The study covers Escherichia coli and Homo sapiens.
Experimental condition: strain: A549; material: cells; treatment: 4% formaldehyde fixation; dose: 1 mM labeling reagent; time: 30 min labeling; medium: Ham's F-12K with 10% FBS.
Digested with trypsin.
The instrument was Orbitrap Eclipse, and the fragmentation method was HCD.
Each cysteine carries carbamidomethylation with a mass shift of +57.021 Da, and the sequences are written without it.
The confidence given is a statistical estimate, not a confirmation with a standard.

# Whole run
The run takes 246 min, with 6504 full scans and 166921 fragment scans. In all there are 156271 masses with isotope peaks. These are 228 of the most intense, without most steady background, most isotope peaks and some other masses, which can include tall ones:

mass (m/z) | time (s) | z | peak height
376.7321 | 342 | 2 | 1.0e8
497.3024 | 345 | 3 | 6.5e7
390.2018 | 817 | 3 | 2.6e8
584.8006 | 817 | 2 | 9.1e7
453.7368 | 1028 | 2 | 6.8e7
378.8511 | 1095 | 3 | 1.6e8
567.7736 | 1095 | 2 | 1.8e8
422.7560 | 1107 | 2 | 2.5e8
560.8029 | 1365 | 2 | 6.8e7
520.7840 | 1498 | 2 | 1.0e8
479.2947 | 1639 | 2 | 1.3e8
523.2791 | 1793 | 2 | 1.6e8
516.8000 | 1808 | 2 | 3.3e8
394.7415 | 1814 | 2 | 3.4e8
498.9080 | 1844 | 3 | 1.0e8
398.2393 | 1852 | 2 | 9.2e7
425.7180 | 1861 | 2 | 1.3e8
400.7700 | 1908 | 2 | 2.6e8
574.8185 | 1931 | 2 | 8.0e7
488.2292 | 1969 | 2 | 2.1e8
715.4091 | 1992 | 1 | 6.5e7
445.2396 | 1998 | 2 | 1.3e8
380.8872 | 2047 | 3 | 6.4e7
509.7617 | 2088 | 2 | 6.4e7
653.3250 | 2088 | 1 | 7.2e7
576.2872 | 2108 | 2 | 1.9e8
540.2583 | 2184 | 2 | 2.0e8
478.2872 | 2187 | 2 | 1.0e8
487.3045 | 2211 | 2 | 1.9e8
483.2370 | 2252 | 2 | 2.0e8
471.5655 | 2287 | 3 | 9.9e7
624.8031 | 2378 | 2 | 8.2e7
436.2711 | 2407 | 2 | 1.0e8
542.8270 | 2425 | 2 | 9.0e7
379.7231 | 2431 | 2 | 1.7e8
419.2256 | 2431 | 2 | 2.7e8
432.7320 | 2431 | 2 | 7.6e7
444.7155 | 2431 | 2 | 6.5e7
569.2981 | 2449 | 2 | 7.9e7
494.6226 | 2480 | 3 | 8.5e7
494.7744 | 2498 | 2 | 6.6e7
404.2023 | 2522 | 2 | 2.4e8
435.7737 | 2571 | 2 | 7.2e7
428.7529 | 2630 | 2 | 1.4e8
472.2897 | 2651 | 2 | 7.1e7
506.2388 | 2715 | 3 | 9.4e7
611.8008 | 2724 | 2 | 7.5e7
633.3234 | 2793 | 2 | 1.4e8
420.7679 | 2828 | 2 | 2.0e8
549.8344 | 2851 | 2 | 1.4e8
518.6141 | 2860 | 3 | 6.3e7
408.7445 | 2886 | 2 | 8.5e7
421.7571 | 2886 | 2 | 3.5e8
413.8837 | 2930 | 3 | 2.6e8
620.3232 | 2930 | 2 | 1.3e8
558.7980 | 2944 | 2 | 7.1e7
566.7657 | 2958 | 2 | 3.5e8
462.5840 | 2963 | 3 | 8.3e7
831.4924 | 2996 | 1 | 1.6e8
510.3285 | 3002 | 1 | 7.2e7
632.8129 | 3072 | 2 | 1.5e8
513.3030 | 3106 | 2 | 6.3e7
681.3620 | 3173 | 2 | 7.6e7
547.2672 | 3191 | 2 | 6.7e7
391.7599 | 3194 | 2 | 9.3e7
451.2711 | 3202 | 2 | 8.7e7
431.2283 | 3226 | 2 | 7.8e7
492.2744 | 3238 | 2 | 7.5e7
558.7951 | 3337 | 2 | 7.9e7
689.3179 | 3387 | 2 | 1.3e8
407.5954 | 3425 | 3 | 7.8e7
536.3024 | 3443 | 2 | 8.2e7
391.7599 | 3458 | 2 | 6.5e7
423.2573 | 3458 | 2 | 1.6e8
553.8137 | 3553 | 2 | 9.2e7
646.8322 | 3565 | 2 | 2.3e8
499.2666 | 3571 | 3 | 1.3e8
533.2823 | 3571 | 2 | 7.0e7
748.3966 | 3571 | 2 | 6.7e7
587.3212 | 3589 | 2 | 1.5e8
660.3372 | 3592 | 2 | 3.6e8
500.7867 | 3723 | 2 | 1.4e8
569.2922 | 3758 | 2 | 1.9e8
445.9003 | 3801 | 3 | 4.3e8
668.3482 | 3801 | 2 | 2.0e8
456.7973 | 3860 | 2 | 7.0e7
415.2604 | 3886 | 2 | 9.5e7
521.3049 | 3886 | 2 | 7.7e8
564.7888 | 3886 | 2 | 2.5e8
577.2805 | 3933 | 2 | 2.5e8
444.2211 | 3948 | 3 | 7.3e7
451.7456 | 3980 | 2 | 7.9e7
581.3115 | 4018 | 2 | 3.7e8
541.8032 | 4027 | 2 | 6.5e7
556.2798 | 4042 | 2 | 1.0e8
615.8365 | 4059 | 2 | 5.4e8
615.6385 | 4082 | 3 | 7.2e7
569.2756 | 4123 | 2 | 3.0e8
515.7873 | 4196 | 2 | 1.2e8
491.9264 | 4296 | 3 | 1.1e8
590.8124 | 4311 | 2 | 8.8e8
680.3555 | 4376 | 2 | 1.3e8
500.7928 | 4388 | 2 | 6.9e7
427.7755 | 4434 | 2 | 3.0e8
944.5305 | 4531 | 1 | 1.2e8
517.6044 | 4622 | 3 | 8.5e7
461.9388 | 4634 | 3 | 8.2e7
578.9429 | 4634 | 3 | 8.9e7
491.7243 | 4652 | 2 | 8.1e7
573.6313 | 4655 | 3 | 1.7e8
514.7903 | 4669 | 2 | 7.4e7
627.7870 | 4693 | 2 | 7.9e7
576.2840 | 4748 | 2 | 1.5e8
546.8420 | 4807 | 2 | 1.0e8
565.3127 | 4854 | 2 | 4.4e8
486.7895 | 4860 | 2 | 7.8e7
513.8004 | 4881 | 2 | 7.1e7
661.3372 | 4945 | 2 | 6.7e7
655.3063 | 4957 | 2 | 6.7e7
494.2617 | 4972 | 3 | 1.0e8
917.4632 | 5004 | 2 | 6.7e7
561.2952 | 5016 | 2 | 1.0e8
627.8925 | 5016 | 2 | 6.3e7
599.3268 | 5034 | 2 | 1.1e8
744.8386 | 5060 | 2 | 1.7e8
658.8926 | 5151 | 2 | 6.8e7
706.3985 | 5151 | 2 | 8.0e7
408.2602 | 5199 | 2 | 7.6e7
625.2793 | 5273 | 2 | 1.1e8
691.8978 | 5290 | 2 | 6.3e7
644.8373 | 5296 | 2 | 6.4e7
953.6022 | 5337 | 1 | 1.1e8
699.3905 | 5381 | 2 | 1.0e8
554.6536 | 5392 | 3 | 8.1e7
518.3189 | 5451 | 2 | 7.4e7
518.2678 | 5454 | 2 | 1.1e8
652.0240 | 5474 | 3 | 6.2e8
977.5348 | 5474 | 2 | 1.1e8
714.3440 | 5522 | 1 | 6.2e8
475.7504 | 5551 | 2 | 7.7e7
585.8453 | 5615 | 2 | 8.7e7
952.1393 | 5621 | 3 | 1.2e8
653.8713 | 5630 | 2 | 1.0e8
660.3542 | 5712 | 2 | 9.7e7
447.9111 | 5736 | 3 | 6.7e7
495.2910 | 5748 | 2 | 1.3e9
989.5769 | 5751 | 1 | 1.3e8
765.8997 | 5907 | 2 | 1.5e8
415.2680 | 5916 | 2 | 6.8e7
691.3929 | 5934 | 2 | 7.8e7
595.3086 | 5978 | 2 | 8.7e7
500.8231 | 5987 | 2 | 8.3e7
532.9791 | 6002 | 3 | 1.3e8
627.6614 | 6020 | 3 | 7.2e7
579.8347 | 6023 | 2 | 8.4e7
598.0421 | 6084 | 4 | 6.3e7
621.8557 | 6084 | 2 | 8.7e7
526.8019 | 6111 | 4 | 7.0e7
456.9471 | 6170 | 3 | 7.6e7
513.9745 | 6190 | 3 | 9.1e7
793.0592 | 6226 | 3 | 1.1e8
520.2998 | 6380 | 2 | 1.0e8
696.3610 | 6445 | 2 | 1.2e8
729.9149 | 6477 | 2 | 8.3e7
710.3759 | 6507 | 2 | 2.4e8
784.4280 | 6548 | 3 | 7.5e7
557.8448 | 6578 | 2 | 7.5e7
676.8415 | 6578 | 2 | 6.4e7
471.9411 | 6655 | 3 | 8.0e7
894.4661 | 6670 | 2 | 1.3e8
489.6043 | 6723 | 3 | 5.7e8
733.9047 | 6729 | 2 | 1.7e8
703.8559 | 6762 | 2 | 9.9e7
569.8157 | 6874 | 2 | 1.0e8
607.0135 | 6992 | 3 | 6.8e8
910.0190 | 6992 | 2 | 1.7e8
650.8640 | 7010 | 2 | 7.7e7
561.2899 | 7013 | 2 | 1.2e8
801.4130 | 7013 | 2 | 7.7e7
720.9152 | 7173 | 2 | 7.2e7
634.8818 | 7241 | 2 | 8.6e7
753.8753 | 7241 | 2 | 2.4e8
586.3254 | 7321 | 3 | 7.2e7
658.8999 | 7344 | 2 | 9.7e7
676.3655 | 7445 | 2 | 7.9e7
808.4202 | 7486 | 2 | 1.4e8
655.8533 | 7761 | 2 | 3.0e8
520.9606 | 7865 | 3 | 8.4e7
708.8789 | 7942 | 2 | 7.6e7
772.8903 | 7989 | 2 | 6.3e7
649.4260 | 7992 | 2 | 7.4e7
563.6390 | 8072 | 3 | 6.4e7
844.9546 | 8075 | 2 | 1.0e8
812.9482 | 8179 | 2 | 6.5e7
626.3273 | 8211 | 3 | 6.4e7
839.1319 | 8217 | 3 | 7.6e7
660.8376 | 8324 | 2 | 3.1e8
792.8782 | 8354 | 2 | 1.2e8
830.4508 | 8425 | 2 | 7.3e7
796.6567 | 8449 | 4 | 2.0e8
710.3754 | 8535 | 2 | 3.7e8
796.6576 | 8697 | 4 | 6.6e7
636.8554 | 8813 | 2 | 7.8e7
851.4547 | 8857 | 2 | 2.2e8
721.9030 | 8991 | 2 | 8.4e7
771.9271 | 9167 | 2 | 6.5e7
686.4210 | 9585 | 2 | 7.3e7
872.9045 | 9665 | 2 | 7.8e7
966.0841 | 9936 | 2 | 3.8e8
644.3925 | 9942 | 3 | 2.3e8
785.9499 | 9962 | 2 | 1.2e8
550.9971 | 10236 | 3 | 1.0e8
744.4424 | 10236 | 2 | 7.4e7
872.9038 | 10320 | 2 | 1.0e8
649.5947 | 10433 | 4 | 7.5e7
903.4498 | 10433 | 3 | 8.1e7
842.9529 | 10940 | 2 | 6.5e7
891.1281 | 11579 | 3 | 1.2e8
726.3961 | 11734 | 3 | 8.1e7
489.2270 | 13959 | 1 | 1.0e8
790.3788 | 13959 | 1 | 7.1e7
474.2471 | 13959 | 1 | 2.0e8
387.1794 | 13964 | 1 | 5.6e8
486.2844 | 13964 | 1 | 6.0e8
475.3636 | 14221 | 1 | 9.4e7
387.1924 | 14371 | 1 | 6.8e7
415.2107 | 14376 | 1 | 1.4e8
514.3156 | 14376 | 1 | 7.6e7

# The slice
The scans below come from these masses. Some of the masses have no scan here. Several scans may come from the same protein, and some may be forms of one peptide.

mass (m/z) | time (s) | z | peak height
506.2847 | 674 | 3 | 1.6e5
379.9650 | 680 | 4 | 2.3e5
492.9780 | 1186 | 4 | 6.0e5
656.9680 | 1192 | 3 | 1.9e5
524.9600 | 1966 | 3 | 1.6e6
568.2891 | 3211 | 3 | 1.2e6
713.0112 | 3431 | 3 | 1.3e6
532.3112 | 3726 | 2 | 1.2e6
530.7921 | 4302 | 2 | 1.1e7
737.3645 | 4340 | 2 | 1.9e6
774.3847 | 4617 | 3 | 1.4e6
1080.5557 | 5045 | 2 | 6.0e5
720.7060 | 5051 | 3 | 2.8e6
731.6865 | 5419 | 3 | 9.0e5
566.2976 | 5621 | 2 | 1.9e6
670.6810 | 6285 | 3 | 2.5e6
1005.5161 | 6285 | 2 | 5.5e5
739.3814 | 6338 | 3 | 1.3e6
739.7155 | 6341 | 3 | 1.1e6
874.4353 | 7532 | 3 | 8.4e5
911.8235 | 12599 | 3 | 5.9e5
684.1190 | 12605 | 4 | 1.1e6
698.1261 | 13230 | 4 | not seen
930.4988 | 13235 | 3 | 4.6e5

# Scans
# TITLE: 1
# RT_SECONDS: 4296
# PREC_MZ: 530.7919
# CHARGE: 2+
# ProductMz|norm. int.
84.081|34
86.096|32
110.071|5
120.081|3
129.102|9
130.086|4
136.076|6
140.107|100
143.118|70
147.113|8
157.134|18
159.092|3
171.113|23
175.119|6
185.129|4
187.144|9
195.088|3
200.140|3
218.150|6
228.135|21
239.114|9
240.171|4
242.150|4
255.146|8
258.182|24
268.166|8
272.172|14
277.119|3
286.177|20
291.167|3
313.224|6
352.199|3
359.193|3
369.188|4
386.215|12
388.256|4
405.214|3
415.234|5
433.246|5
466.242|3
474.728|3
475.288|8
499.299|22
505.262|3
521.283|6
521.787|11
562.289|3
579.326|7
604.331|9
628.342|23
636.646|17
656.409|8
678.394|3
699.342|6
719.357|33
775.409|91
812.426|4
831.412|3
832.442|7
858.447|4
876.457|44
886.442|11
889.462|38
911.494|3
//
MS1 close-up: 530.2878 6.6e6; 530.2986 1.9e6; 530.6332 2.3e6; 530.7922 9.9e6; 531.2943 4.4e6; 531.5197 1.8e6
Matches:
1. K(prop)TFEINPR	leaning
2. (prop)-KTFEINPR	doubtful
Too few site-determining ions to place the modification firmly.
Protein: Endoplasmin (HSP90B1, P14625) (or a close relative)
Fragment annotation under the best match: 86.096 = Imm-L/I | 120.081 = Imm-F | 157.134 = a1+ | 175.119 = y1+ | 200.140 = internal-IN-CO | 228.135 = internal-IN | 255.146 = y2-NH3+ | 258.182 = a2+ | 268.166 = b2-H2O+ | 272.172 = y2+ | 277.119 = internal-FE | 286.177 = b2+ | 369.188 = y3-NH3+ | 386.215 = y3+ | 415.234 = b3-H2O+ | 433.246 = b3+ | 499.299 = y4+ | 521.787 = precursor-H2O++ | 562.289 = b4+ | 628.342 = y5+ | 775.409 = y6+ | 858.447 = y7-H2O+ | 876.457 = y7+

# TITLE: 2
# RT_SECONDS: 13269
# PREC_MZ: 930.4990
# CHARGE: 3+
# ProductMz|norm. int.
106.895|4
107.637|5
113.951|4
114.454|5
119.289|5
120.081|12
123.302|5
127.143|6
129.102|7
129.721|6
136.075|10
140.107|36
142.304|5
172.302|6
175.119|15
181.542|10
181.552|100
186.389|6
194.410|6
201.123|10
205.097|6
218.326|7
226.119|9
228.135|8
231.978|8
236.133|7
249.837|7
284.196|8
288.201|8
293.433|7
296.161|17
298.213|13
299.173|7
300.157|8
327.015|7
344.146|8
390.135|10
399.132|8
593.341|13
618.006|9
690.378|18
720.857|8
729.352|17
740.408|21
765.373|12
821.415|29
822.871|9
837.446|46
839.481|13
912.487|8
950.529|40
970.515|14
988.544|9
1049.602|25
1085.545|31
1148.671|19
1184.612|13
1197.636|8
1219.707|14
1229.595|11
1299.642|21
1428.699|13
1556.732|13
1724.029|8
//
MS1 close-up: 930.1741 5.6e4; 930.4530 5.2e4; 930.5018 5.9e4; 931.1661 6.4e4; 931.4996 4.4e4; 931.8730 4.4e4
Matches:
1. IK(prop)EDEDDKTVLDLAVVLFETATLR	tentative
Protein: Endoplasmin (HSP90B1, P14625), if the peptide is right
Fragment annotation: 120.081 = Imm-F | 175.119 = y1+ | 284.196 = internal-LAV | 288.201 = y2+ | 298.213 = b2+ | 300.157 = internal-DLA | 690.378 = y6+ | 729.352 = b12++ | 821.415 = b14++ | 837.446 = y7+ | 950.529 = y8+ | 1049.602 = y9+ | 1148.671 = y10+ | 1219.707 = y11+ | 1229.595 = b10+

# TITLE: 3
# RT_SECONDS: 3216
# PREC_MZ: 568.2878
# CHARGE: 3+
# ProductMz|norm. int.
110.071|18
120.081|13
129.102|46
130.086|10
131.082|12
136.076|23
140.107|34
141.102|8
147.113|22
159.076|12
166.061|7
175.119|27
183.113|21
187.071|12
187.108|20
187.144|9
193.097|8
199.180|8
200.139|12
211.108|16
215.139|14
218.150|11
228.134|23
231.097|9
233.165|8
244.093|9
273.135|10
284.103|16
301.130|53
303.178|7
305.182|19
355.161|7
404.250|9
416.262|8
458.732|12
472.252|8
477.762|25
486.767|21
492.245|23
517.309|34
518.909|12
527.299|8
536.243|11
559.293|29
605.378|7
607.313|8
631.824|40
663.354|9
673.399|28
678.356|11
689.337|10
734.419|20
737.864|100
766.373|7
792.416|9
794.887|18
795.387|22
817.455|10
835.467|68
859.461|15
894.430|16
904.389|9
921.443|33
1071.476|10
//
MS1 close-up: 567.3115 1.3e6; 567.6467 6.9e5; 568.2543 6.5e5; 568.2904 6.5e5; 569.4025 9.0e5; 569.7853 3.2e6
Matches:
1. INPDEREEMK(prop)VSAK at M+1	fairly confident
Protein: Glutamate--cysteine ligase regulatory subunit (GCLM, P48507)
Fragment annotation: 129.102 = y1-H2O+ | 130.086 = y1-NH3+ | 147.113 = y1+ | 200.139 = a2+ | 211.108 = b2-NH3+ | 218.150 = y2+ | 228.134 = b2+ | 305.182 = y3+ | 404.250 = y4+ | 492.245 = y12+++ | 631.824 = y10++ | 689.337 = y11++ | 737.864 = y12++ | 794.887 = y13++ | 795.387 = y13++ M+1

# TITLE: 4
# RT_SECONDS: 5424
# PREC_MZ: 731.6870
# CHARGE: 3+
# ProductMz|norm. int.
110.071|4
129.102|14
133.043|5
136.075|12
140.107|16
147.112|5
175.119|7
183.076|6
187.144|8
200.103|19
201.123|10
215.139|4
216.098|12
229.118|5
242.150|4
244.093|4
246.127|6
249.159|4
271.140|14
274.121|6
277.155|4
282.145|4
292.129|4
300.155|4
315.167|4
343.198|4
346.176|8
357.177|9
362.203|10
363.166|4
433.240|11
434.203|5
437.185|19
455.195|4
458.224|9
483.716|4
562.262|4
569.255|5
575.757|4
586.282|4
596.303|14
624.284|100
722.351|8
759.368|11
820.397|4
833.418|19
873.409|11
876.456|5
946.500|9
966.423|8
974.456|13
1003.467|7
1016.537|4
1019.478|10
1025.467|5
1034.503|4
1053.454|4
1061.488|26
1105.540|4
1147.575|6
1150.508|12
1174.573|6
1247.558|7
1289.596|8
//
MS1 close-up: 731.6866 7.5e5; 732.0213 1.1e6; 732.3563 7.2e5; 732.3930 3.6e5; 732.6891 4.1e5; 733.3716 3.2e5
Matches:
1. AQAYQTGK(prop)DISTNYYASQK	fairly confident
Protein: Endoplasmin (HSP90B1, P14625)
Fragment annotation: 129.102 = y1-H2O+ | 136.075 = Imm-Y | 147.112 = y1+ | 183.076 = b2-NH3+ | 200.103 = b2+ | 271.140 = b3+ | 343.198 = internal-TGK(prop) | 357.177 = internal-GK(prop)D | 362.203 = y3+ | 363.166 = internal-QAY | 433.240 = y4+ | 434.203 = b4+ | 458.224 = internal-TGK(prop)D | 562.262 = b5+ | 596.303 = y5+ | 759.368 = y6+ | 873.409 = y7+ | 974.456 = y8+ | 1019.478 = b9+ | 1061.488 = y9+ | 1174.573 = y10+ | 1289.596 = y11+

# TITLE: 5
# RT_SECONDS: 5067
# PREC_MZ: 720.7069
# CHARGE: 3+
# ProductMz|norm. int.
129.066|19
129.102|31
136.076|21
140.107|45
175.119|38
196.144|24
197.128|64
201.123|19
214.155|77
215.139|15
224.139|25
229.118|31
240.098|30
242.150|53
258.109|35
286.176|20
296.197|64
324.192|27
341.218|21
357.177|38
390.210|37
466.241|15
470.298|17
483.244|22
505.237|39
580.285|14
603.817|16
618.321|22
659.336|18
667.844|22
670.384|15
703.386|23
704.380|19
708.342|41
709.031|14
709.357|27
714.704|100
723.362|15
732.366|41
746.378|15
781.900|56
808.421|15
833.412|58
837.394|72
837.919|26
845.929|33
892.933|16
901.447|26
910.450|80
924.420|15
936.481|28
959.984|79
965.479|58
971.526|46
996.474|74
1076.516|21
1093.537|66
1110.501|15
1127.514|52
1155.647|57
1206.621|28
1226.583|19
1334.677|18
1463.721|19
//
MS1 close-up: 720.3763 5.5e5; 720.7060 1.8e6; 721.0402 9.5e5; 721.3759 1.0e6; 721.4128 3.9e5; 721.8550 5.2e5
Matches:
1. QLVEQVEQIQKEQNYQR	confident
Protein: Transmembrane emp24 domain-containing protein 9 (TMED9, Q9BVK6)
Fragment annotation: 136.076 = Imm-Y | 175.119 = y1+ | 201.123 = internal-VE-CO | 214.155 = a2+ | 224.139 = b2-H2O+ | 229.118 = internal-VE | 240.098 = internal-EQ-H2O | 242.150 = b2+ | 258.109 = internal-EQ | 324.192 = b3-NH3+ | 341.218 = b3+ | 357.177 = internal-VEQ | 466.241 = y3+ | 483.244 = y7++ | 580.285 = y4+ | 603.817 = y9++ | 659.336 = y10-NH3++ | 667.844 = y10++ | 708.342 = y5+ | 714.704 = precursor-H2O+++ | 723.362 = y11-H2O++ | 732.366 = y11++ | 781.900 = y12++ | 808.421 = b7-H2O+ | 845.929 = y13++ | 901.447 = y14-H2O++ | 910.450 = y14++ | 936.481 = b8-H2O+ | 959.984 = y15++ | 965.479 = y7+ | 1076.516 = y8-NH3+ | 1093.537 = y8+ | 1206.621 = y9+ | 1334.677 = y10+ | 1463.721 = y11+

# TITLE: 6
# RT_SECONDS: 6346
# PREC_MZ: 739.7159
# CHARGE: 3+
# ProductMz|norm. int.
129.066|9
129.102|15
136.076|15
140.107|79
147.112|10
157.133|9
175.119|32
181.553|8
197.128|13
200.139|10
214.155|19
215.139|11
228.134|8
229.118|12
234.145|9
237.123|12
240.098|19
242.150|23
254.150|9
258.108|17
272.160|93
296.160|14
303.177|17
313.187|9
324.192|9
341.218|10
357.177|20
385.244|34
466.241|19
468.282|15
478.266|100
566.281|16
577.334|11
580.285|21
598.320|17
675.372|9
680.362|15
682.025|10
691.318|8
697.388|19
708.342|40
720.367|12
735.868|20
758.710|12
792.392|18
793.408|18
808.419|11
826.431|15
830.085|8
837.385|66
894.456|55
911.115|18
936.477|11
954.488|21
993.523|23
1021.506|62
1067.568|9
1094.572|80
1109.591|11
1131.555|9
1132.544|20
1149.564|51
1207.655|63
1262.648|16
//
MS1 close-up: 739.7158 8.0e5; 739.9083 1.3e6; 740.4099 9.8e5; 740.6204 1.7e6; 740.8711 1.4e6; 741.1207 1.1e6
Matches:
1. QLVEQVEQIQK(prop)EQNYQR at M+1	fairly confident
Protein: Transmembrane emp24 domain-containing protein 9 (TMED9, Q9BVK6)
Fragment annotation: 136.076 = Imm-Y | 175.119 = y1+ | 214.155 = a2+ | 242.150 = b2+ | 303.177 = y2+ | 324.192 = b3-NH3+ | 341.218 = b3+ | 357.177 = internal-VEQ | 466.241 = y3+ | 566.281 = y8-H2O++ | 580.285 = y4+ | 598.320 = b5+ | 680.362 = b6-NH3+ | 691.318 = y5-NH3+ | 697.388 = b6+ | 708.342 = y5+ | 808.419 = b7-H2O+ | 826.431 = b7+ | 837.385 = y6+ | 936.477 = b8-H2O+ | 954.488 = b8+ | 1021.506 = y7+ | 1067.568 = b9+ | 1131.555 = y8-H2O+ | 1132.544 = y8-NH3+ | 1149.564 = y8+ | 1262.648 = y9+

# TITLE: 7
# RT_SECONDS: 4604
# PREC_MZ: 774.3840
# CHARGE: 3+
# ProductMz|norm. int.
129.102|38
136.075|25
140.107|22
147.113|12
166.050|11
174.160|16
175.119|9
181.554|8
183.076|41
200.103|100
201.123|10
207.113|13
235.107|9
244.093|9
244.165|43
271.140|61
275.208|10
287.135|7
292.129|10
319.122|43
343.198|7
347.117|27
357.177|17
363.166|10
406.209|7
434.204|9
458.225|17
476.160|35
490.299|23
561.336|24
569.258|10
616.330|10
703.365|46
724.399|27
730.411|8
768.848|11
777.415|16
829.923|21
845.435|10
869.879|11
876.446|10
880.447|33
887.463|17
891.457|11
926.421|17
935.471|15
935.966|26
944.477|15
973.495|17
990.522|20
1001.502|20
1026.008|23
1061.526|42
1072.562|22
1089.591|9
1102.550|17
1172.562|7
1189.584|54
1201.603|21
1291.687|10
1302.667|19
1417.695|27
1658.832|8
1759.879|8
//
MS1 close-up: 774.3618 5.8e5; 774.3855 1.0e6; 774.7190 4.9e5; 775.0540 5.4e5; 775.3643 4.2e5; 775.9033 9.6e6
Relative to scan 4, this peptide measures about 128.09 Da heavier. The peaks in common include scan 4's b2+, b3+, b4+ and y1+. Shifted by that mass: that scan's y3+ to 490.299 (y4+ here), y4+ to 561.336 (y5+ here), y5+ to 724.399 (y6+ here), y6+ to 887.463 (y7+ here), y7+ to 1001.502 (y8+ here).
Matches:
1. AQAYQTGK(prop)DISTNYYASQKK	fairly confident
Protein: Endoplasmin (HSP90B1, P14625)
Fragment annotation: 129.102 = y1-H2O+ | 136.075 = Imm-Y | 147.113 = y1+ | 183.076 = b2-NH3+ | 200.103 = b2+ | 201.123 = internal-IS | 207.113 = internal-AY-CO | 235.107 = internal-AY | 271.140 = b3+ | 275.208 = y2+ | 287.135 = internal-QTG | 292.129 = internal-YQ | 343.198 = internal-TGK(prop) | 357.177 = internal-GK(prop)D | 363.166 = internal-QAY | 406.209 = a4+ | 434.204 = b4+ | 458.225 = internal-TGK(prop)D | 490.299 = y4+ | 561.336 = y5+ | 724.399 = y6+ | 829.923 = y14++ | 880.447 = y15++ | 887.463 = y7+ | 935.471 = y16-H2O++ | 935.966 = y16-NH3++ | 944.477 = y16++ | 1001.502 = y8+ | 1026.008 = y17++ | 1061.526 = y18++ | 1102.550 = y9+ | 1172.562 = y10-NH3+ | 1189.584 = y10+ | 1302.667 = y11+ | 1417.695 = y12+ | 1658.832 = y14+ | 1759.879 = y15+

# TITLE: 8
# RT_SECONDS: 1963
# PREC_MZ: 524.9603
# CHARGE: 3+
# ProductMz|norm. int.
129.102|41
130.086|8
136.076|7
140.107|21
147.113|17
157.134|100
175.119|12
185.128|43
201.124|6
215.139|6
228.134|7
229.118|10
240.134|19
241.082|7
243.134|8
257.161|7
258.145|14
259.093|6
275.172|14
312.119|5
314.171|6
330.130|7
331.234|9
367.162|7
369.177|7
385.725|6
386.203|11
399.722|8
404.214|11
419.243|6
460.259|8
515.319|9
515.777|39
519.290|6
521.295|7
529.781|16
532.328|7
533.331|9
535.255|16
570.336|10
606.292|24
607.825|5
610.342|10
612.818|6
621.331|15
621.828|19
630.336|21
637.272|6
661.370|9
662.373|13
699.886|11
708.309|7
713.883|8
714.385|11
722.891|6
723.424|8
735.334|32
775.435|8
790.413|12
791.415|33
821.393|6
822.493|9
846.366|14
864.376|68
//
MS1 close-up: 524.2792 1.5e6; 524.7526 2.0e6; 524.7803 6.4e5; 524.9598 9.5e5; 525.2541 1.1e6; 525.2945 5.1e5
Matches:
1. RRPQPYPYPSK(prop)K	tentative
Protein: Thioredoxin-related transmembrane protein 1 (TMX1, Q9H3N1), if the peptide is right
Fragment annotation: 129.102 = y1-H2O+ | 130.086 = y1-NH3+ | 136.076 = Imm-Y | 147.113 = y1+ | 201.124 = y3-NH3++ | 331.234 = y2+ | 399.722 = b6++ | 515.319 = y4+ | 519.290 = precursor-NH3+++ | 521.295 = b4-NH3+ | 529.781 = b8++ | 612.818 = b10-H2O++ | 621.828 = b10++ | 699.886 = y11-H2O++ | 713.883 = b11++ | 714.385 = b11++ M+1 | 775.435 = y6+

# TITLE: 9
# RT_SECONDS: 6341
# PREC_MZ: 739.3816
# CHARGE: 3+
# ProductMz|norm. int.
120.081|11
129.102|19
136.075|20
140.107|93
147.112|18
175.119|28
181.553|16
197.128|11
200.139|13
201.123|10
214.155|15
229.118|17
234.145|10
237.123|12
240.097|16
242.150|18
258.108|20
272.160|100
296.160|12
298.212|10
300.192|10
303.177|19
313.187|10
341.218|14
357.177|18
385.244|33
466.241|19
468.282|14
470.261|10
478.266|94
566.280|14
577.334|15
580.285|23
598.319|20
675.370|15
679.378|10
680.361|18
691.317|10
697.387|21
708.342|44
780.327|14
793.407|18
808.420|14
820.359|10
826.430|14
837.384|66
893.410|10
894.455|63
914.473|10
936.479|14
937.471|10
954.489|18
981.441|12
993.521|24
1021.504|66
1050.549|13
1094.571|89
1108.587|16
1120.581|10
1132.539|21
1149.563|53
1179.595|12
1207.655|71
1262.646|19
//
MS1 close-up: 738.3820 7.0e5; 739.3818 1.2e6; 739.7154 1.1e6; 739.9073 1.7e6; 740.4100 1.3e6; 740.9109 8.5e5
Against scan 5, the neutral mass is about 56.02 Da heavier. The peaks in common include that scan's b2+, b3+, y1+, y3+, y4+ and y5+. Shifted by that mass: that scan's y7+ to 1021.504, y8+ to 1149.563, y9+ to 1262.646.
Matches:
1. QLVEQVEQIQK(prop)EQNYQR	fairly confident
Protein: Transmembrane emp24 domain-containing protein 9 (TMED9, Q9BVK6)
Fragment annotation: 136.075 = Imm-Y | 175.119 = y1+ | 214.155 = a2+ | 242.150 = b2+ | 303.177 = y2+ | 341.218 = b3+ | 357.177 = internal-VEQ | 466.241 = y3+ | 470.261 = b4+ | 566.280 = y8-H2O++ | 580.285 = y4+ | 598.319 = b5+ | 679.378 = b6-H2O+ | 680.361 = b6-NH3+ | 691.317 = y5-NH3+ | 697.387 = b6+ | 708.342 = y5+ | 808.420 = b7-H2O+ | 820.359 = y6-NH3+ | 826.430 = b7+ | 837.384 = y6+ | 936.479 = b8-H2O+ | 937.471 = b8-NH3+ | 954.489 = b8+ | 1021.504 = y7+ | 1050.549 = b9-NH3+ | 1132.539 = y8-NH3+ | 1149.563 = y8+ | 1262.646 = y9+

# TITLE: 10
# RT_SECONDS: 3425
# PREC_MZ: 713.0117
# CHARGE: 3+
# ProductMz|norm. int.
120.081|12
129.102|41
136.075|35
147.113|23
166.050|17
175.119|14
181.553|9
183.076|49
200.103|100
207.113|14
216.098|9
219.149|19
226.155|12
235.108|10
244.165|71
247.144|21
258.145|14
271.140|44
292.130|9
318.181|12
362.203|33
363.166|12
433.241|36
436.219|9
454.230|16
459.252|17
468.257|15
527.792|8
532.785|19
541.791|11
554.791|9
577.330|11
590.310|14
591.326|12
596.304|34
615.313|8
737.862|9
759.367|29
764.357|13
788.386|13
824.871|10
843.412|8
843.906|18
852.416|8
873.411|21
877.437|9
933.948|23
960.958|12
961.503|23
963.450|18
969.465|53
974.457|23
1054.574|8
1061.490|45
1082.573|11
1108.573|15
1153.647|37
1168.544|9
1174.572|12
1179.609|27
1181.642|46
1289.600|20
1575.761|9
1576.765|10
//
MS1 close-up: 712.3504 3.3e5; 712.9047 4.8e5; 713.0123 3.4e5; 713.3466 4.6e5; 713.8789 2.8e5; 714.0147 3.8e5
Compared with scan 4, the neutral mass is about 56.03 Da lighter. The peaks in common include that scan's y4+, y5+, y6+, y7+, y8+, y9+, y10+ and y11+. Shifted by that mass: scan 4's b9+ to 963.450.
Matches:
1. AQAYQTGKDISTNYYASQK	confident
Protein: Endoplasmin (HSP90B1, P14625)
Fragment annotation: 129.102 = y1-H2O+ | 136.075 = Imm-Y | 147.113 = y1+ | 183.076 = b2-NH3+ | 200.103 = b2+ | 207.113 = internal-AY-CO | 216.098 = internal-TN | 235.108 = internal-AY | 258.145 = y2-NH3+ | 271.140 = b3+ | 292.130 = internal-YQ | 362.203 = y3+ | 363.166 = internal-QAY | 433.241 = y4+ | 596.304 = y5+ | 737.862 = y13++ | 759.367 = y6+ | 788.386 = y14++ | 843.412 = y15-H2O++ | 852.416 = y15++ | 873.411 = y7+ | 933.948 = y16++ | 960.958 = y17-NH3++ | 963.450 = b9+ | 969.465 = y17++ | 974.457 = y8+ | 1061.490 = y9+ | 1174.572 = y10+ | 1289.600 = y11+ | 1575.761 = y14+ | 1576.765 = y14+ M+1

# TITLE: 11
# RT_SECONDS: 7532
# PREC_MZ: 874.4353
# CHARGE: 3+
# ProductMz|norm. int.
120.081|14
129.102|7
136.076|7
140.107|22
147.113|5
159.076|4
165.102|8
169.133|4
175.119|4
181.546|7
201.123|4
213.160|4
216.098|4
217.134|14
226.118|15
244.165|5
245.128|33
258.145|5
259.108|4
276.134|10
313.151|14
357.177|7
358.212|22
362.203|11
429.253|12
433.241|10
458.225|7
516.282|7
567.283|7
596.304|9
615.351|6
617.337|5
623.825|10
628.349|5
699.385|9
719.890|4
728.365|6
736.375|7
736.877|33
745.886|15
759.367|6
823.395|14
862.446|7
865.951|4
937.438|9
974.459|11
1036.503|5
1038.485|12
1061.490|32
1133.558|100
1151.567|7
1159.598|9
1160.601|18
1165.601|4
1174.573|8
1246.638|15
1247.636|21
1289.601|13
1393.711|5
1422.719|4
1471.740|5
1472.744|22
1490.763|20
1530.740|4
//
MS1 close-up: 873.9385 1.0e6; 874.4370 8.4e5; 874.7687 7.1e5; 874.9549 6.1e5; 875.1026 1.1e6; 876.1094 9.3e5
Relative to scan 4, the neutral mass is about 428.24 Da heavier. Recurring here: that scan's y3+, y4+, y5+, y6+, y8+, y9+, y10+ and y11+. Shifted by that mass: scan 4's b2+ to 628.349 (b5+ here), b3+ to 699.385 (b6+ here), b4+ to 862.446 (b7+ here).
Matches:
1. IMK(prop)AQAYQTGK(prop)DISTNYYASQK	fairly confident
Protein: Endoplasmin (HSP90B1, P14625)
Fragment annotation: 129.102 = y1-H2O+ | 136.076 = Imm-Y | 147.113 = y1+ | 217.134 = a2+ | 245.128 = b2+ | 258.145 = y2-NH3+ | 357.177 = internal-GK(prop)D | 362.203 = y3+ | 429.253 = b3+ | 433.241 = y4+ | 458.225 = internal-TGK(prop)D | 596.304 = y5+ | 628.349 = b5+ | 699.385 = b6+ | 728.365 = y12-H2O++ | 759.367 = y6+ | 862.446 = b7+ | 865.951 = b15-H2O++ | 974.459 = y8+ | 1061.490 = y9+ | 1174.573 = y10+ | 1289.601 = y11+ | 1530.740 = y13+

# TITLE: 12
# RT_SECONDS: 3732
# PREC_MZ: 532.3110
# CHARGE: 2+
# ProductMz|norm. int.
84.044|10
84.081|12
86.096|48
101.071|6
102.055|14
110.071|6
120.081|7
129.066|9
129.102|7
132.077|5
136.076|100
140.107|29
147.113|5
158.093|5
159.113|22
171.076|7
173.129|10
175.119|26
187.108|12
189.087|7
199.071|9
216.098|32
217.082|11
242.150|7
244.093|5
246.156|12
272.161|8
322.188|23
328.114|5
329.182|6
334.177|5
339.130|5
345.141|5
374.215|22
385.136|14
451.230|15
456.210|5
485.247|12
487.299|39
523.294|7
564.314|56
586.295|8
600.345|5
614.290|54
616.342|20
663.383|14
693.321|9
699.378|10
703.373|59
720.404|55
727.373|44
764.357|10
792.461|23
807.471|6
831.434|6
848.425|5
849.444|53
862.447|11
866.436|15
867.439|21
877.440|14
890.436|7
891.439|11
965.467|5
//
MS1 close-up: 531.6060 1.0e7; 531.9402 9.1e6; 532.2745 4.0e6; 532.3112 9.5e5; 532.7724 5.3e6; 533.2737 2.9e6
Matches: unidentified

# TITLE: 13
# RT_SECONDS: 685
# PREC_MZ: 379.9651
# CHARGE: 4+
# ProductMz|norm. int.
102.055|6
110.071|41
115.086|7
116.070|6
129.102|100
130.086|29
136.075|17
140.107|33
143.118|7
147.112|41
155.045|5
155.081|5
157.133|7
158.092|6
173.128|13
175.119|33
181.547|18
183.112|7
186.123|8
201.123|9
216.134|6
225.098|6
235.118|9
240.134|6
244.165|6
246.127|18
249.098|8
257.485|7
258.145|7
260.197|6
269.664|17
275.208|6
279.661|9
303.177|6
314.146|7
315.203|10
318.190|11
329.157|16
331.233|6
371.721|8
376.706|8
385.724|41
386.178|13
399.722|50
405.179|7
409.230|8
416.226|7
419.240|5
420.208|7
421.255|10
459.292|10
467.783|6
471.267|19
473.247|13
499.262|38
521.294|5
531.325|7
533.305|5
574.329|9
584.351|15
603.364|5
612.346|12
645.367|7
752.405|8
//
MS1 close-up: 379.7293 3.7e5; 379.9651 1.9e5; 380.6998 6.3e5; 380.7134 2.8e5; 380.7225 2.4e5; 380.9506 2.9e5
Matches:
1. RRPQPYPYPSKK	confident
Protein: Thioredoxin-related transmembrane protein 1 (TMX1, Q9H3N1)
Fragment annotation: 129.102 = y1-H2O+ | 130.086 = y1-NH3+ | 136.075 = Imm-Y | 147.112 = y1+ | 269.664 = b4++ | 275.208 = y2+ | 318.190 = b5++ | 399.722 = b6++ | 459.292 = y4+ | 521.294 = b4-NH3+

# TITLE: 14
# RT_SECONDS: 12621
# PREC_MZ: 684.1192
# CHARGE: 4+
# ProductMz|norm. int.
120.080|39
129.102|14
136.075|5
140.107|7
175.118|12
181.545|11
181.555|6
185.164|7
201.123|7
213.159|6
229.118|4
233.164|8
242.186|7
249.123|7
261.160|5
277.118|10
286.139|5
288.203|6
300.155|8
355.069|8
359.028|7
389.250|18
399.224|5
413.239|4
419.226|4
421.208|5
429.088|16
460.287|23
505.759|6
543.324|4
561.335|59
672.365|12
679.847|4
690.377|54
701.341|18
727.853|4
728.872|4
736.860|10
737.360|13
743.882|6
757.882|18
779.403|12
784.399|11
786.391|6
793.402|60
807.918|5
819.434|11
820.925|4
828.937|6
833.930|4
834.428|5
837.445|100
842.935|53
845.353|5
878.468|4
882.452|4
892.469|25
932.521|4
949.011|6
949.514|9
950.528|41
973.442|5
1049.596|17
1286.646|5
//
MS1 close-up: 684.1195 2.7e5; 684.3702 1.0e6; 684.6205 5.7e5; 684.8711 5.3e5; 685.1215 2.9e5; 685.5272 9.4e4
Matches:
1. IKEDEDDKTVLDLAVVLFETATLR	confident
Protein: Endoplasmin (HSP90B1, P14625)
Fragment annotation: 120.080 = Imm-F | 175.118 = y1+ | 185.164 = internal-VL-CO | 201.123 = internal-TV | 213.159 = internal-VL | 229.118 = internal-LD | 233.164 = internal-LF-CO | 242.186 = b2+ | 249.123 = internal-FE-CO | 261.160 = internal-LF | 277.118 = internal-FE | 288.203 = y2+ | 300.155 = internal-DLA | 389.250 = y3+ | 399.224 = internal-DLAV | 413.239 = internal-LDLA | 419.226 = y7++ | 460.287 = y4+ | 543.324 = y5-H2O+ | 561.335 = y5+ | 672.365 = y6-H2O+ | 690.377 = y6+ | 701.341 = b12++ | 757.882 = b13++ | 784.399 = b14-H2O++ | 793.402 = b14++ | 819.434 = y7-H2O+ | 833.930 = b15-H2O++ | 834.428 = b15-NH3++ | 837.445 = y7+ | 842.935 = b15++ | 845.353 = b7+ | 892.469 = b16++ | 932.521 = y8-H2O+ | 949.011 = b17++ | 949.514 = b17++ M+1 | 950.528 = y8+ | 973.442 = b8+ | 1049.596 = y9+ | 1286.646 = b11+

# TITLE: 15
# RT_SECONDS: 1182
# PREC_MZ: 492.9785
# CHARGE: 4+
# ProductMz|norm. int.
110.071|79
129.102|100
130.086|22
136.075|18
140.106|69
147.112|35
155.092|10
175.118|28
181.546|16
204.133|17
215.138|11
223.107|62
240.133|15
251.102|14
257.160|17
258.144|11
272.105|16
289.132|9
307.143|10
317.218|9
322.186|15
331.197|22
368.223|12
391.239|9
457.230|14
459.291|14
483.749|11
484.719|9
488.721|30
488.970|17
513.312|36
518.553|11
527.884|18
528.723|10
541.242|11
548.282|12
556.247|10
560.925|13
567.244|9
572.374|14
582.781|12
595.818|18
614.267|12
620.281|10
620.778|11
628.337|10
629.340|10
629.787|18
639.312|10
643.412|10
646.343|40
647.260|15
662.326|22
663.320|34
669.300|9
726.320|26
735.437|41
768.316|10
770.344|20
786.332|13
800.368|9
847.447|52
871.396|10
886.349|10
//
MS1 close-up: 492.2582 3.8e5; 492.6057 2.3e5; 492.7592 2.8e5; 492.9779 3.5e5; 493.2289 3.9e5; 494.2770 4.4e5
Matches:
1. KCPSTHSEELHDCIQK	confident
Protein: Glutamate--cysteine ligase regulatory subunit (GCLM, P48507)
Fragment annotation: 110.071 = Imm-H | 129.102 = y1-H2O+ | 130.086 = y1-NH3+ | 147.112 = y1+ | 257.160 = y2-H2O+ | 258.144 = y2-NH3+ | 272.105 = b2-NH3+ | 289.132 = b2+ | 457.230 = y7++ | 488.721 = precursor-NH3++++ | 488.970 = precursor-NH3++++ M+1 | 527.884 = b13+++ | 528.723 = b9++ | 548.282 = y4+ | 556.247 = b5-H2O+ | 560.925 = y14+++ | 614.267 = y15+++ | 620.778 = y10-H2O++ | 629.787 = y10++ | 800.368 = y6+
Probable co-eluting peptide: SYYLKPSK (2+, m/z 493.27): 251.102 = b2+ | 331.197 = y3+ | 459.291 = y4+ | 572.374 = y5+ | 735.437 = y6+

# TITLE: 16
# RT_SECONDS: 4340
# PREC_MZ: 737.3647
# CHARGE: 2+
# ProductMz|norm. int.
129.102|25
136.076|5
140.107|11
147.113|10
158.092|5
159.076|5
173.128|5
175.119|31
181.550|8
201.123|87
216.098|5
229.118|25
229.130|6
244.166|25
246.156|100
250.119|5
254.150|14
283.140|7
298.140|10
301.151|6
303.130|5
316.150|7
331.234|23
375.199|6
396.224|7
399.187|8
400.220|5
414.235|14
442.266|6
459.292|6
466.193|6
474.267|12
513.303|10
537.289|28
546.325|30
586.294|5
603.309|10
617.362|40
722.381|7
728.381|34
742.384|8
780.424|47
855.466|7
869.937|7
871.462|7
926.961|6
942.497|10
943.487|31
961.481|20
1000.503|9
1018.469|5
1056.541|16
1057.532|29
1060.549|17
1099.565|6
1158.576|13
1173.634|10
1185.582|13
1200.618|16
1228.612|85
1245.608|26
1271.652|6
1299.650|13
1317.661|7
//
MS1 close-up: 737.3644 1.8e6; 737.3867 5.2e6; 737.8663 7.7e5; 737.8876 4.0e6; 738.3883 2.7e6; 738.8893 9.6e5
Matches:
1. DISTNYYASQK(prop)K	fairly confident
Protein: Endoplasmin (HSP90B1, P14625)
Fragment annotation: 129.102 = y1-H2O+ | 136.076 = Imm-Y | 147.113 = y1+ | 201.123 = a2+ | 229.118 = b2+ | 298.140 = b3-H2O+ | 303.130 = internal-STN | 316.150 = b3+ | 331.234 = y2+ | 399.187 = b4-H2O+ | 400.220 = internal-SQK(prop) | 442.266 = y3-NH3+ | 459.292 = y3+ | 466.193 = internal-STNY | 546.325 = y4+ | 617.362 = y5+ | 780.424 = y6+ | 943.487 = y7+ | 1057.532 = y8+ | 1158.576 = y9+ | 1245.608 = y10+

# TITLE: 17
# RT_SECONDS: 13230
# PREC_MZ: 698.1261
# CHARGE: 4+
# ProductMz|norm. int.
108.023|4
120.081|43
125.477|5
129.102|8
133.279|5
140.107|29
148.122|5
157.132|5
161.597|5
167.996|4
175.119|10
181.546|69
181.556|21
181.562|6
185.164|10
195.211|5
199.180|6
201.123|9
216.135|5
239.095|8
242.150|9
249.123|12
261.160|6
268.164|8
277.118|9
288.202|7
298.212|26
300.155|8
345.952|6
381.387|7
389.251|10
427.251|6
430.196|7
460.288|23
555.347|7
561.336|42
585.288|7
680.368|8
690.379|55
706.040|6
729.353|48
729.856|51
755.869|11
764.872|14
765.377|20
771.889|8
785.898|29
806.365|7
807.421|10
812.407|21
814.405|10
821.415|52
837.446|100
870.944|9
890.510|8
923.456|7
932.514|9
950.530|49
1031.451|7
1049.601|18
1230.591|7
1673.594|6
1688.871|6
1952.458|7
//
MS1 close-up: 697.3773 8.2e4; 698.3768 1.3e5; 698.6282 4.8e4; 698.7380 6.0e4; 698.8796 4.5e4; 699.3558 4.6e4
Compared with scan 14, the neutral mass is about 56.03 Da heavier. The peaks in common include scan 14's y2+, y3+, y4+, y5+, y6+, y7+, y8+ and y9+. Shifted by that mass, divided by the ion's charge: that scan's b2+ to 298.212, b12++ to 729.353, b13++ to 785.898, b14++ to 821.415, b15++ to 870.944.
Matches:
1. IK(prop)EDEDDKTVLDLAVVLFETATLR	fairly confident
Protein: Endoplasmin (HSP90B1, P14625)
Fragment annotation: 120.081 = Imm-F | 175.119 = y1+ | 201.123 = internal-TV | 249.123 = internal-FE-CO | 261.160 = internal-LF | 277.118 = internal-FE | 288.202 = y2+ | 298.212 = b2+ | 300.155 = internal-DLA | 389.251 = y3+ | 427.251 = b3+ | 460.288 = y4+ | 561.336 = y5+ | 690.379 = y6+ | 729.353 = b12++ | 729.856 = b12++ M+1 | 785.898 = b13++ | 812.407 = b14-H2O++ | 821.415 = b14++ | 837.446 = y7+ | 870.944 = b15++ | 932.514 = y8-H2O+ | 950.530 = y8+ | 1049.601 = y9+

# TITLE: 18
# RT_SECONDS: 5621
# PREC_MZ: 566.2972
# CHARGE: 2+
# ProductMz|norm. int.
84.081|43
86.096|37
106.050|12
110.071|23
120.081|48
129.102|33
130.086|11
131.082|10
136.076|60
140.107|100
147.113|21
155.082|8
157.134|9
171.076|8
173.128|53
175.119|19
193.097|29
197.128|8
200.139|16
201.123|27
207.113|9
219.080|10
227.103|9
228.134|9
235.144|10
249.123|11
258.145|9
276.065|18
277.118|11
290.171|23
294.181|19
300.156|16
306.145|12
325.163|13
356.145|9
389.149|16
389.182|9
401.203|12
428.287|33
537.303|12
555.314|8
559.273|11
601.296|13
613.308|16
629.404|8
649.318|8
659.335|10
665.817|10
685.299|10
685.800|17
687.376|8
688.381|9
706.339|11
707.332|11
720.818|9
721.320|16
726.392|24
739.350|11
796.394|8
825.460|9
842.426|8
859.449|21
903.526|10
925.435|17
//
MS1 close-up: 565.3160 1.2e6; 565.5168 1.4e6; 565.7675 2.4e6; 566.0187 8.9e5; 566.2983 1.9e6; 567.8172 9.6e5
Matches:
1. SLGPSLATDK(prop)S	leaning
Protein: Thioredoxin-related transmembrane protein 1 (TMX1, Q9H3N1), if the peptide is right
Fragment annotation: 86.096 = Imm-L/I | 106.050 = y1+ | 173.128 = a2+ | 201.123 = b2+ | 258.145 = b3+ | 290.171 = y2+ | 537.303 = b6-H2O+ | 555.314 = b6+ | 559.273 = y5-H2O+ | 842.426 = b9+

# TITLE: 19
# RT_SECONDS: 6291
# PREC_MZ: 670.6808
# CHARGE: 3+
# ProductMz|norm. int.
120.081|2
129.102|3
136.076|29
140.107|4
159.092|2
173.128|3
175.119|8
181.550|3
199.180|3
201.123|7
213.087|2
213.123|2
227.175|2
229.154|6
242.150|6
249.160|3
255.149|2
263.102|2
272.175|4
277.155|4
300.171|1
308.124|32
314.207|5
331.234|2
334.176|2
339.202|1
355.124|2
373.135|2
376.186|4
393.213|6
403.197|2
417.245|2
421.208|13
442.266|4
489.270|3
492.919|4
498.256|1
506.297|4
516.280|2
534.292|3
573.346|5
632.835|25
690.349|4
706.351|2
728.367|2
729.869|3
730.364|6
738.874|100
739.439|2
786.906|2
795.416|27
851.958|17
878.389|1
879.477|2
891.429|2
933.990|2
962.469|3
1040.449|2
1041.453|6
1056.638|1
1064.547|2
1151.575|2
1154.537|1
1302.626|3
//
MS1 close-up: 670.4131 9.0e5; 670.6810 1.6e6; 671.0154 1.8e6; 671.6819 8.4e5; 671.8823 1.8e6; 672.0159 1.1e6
Matches:
1. SGYLLPDTK(prop)AYGDRIER	fairly confident
Protein: Endoplasmin (HSP90B1, P14625)
Fragment annotation: 136.076 = Imm-Y | 175.119 = y1+ | 199.180 = internal-LL-CO | 213.087 = internal-PD | 227.175 = internal-LL | 249.160 = internal-YL-CO | 277.155 = internal-YL | 308.124 = b3+ | 334.176 = internal-GYL | 393.213 = a4+ | 403.197 = b4-H2O+ | 417.245 = y3+ | 421.208 = b4+ | 498.256 = internal-PDTK(prop) | 506.297 = a5+ | 534.292 = b5+ | 573.346 = y4+ | 632.835 = y10++ | 690.349 = y11++ | 728.367 = b7-H2O+ | 729.869 = y12-H2O++ | 730.364 = y12-NH3++ | 738.874 = y12++ | 786.906 = y13-NH3++ | 795.416 = y13++ | 851.958 = y14++ | 891.429 = y7-NH3+ | 962.469 = y8-NH3+

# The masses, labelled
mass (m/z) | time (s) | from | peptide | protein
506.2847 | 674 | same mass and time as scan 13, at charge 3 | RRPQPYPYPSKK | TMX1
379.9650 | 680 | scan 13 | RRPQPYPYPSKK | TMX1
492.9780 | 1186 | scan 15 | KCPSTHSEELHDCIQK | GCLM
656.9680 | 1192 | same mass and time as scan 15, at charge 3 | KCPSTHSEELHDCIQK | GCLM
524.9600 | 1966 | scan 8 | RRPQPYPYPSK(prop)K (only a guess) | TMX1, if the peptide is right
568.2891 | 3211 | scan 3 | INPDEREEMK(prop)VSAK at M+1 | GCLM
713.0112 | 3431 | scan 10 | AQAYQTGKDISTNYYASQK | HSP90B1
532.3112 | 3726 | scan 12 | unknown | -
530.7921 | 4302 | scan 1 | K(prop)TFEINPR (site uncertain) | HSP90B1 (or a close relative)
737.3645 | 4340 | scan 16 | DISTNYYASQK(prop)K | HSP90B1
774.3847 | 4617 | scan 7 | AQAYQTGK(prop)DISTNYYASQKK | HSP90B1
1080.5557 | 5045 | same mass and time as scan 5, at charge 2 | QLVEQVEQIQKEQNYQR | TMED9
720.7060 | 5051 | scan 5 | QLVEQVEQIQKEQNYQR | TMED9
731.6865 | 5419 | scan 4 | AQAYQTGK(prop)DISTNYYASQK | HSP90B1
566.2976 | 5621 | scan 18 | SLGPSLATDK(prop)S (uncertain) | TMX1, if the peptide is right
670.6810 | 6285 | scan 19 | SGYLLPDTK(prop)AYGDRIER | HSP90B1
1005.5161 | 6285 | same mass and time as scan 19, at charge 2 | SGYLLPDTK(prop)AYGDRIER | HSP90B1
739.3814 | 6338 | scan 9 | QLVEQVEQIQK(prop)EQNYQR | TMED9
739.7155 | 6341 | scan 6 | QLVEQVEQIQK(prop)EQNYQR at M+1 | TMED9
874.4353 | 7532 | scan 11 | IMK(prop)AQAYQTGK(prop)DISTNYYASQK | HSP90B1
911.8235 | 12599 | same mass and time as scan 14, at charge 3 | IKEDEDDKTVLDLAVVLFETATLR | HSP90B1
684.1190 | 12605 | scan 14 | IKEDEDDKTVLDLAVVLFETATLR | HSP90B1
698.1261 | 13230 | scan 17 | IK(prop)EDEDDKTVLDLAVVLFETATLR | HSP90B1
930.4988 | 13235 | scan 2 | IK(prop)EDEDDKTVLDLAVVLFETATLR (only a guess) | HSP90B1, if the peptide is right

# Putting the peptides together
- Scans 1, 4, 7, 10, 11, 14, 16, 17 and 19: 7 peptides of Endoplasmin (HSP90B1, P14625). These scans cover residues 661-690 and 701-741 of its 803 residues. 1 of the peptides could also come from a close relative. Scan 2 may belong here too.
- Scans 3 and 15: 2 peptides of Glutamate--cysteine ligase regulatory subunit (GCLM, P48507). These scans cover residues 34-49 and 81-94 of its 274 residues.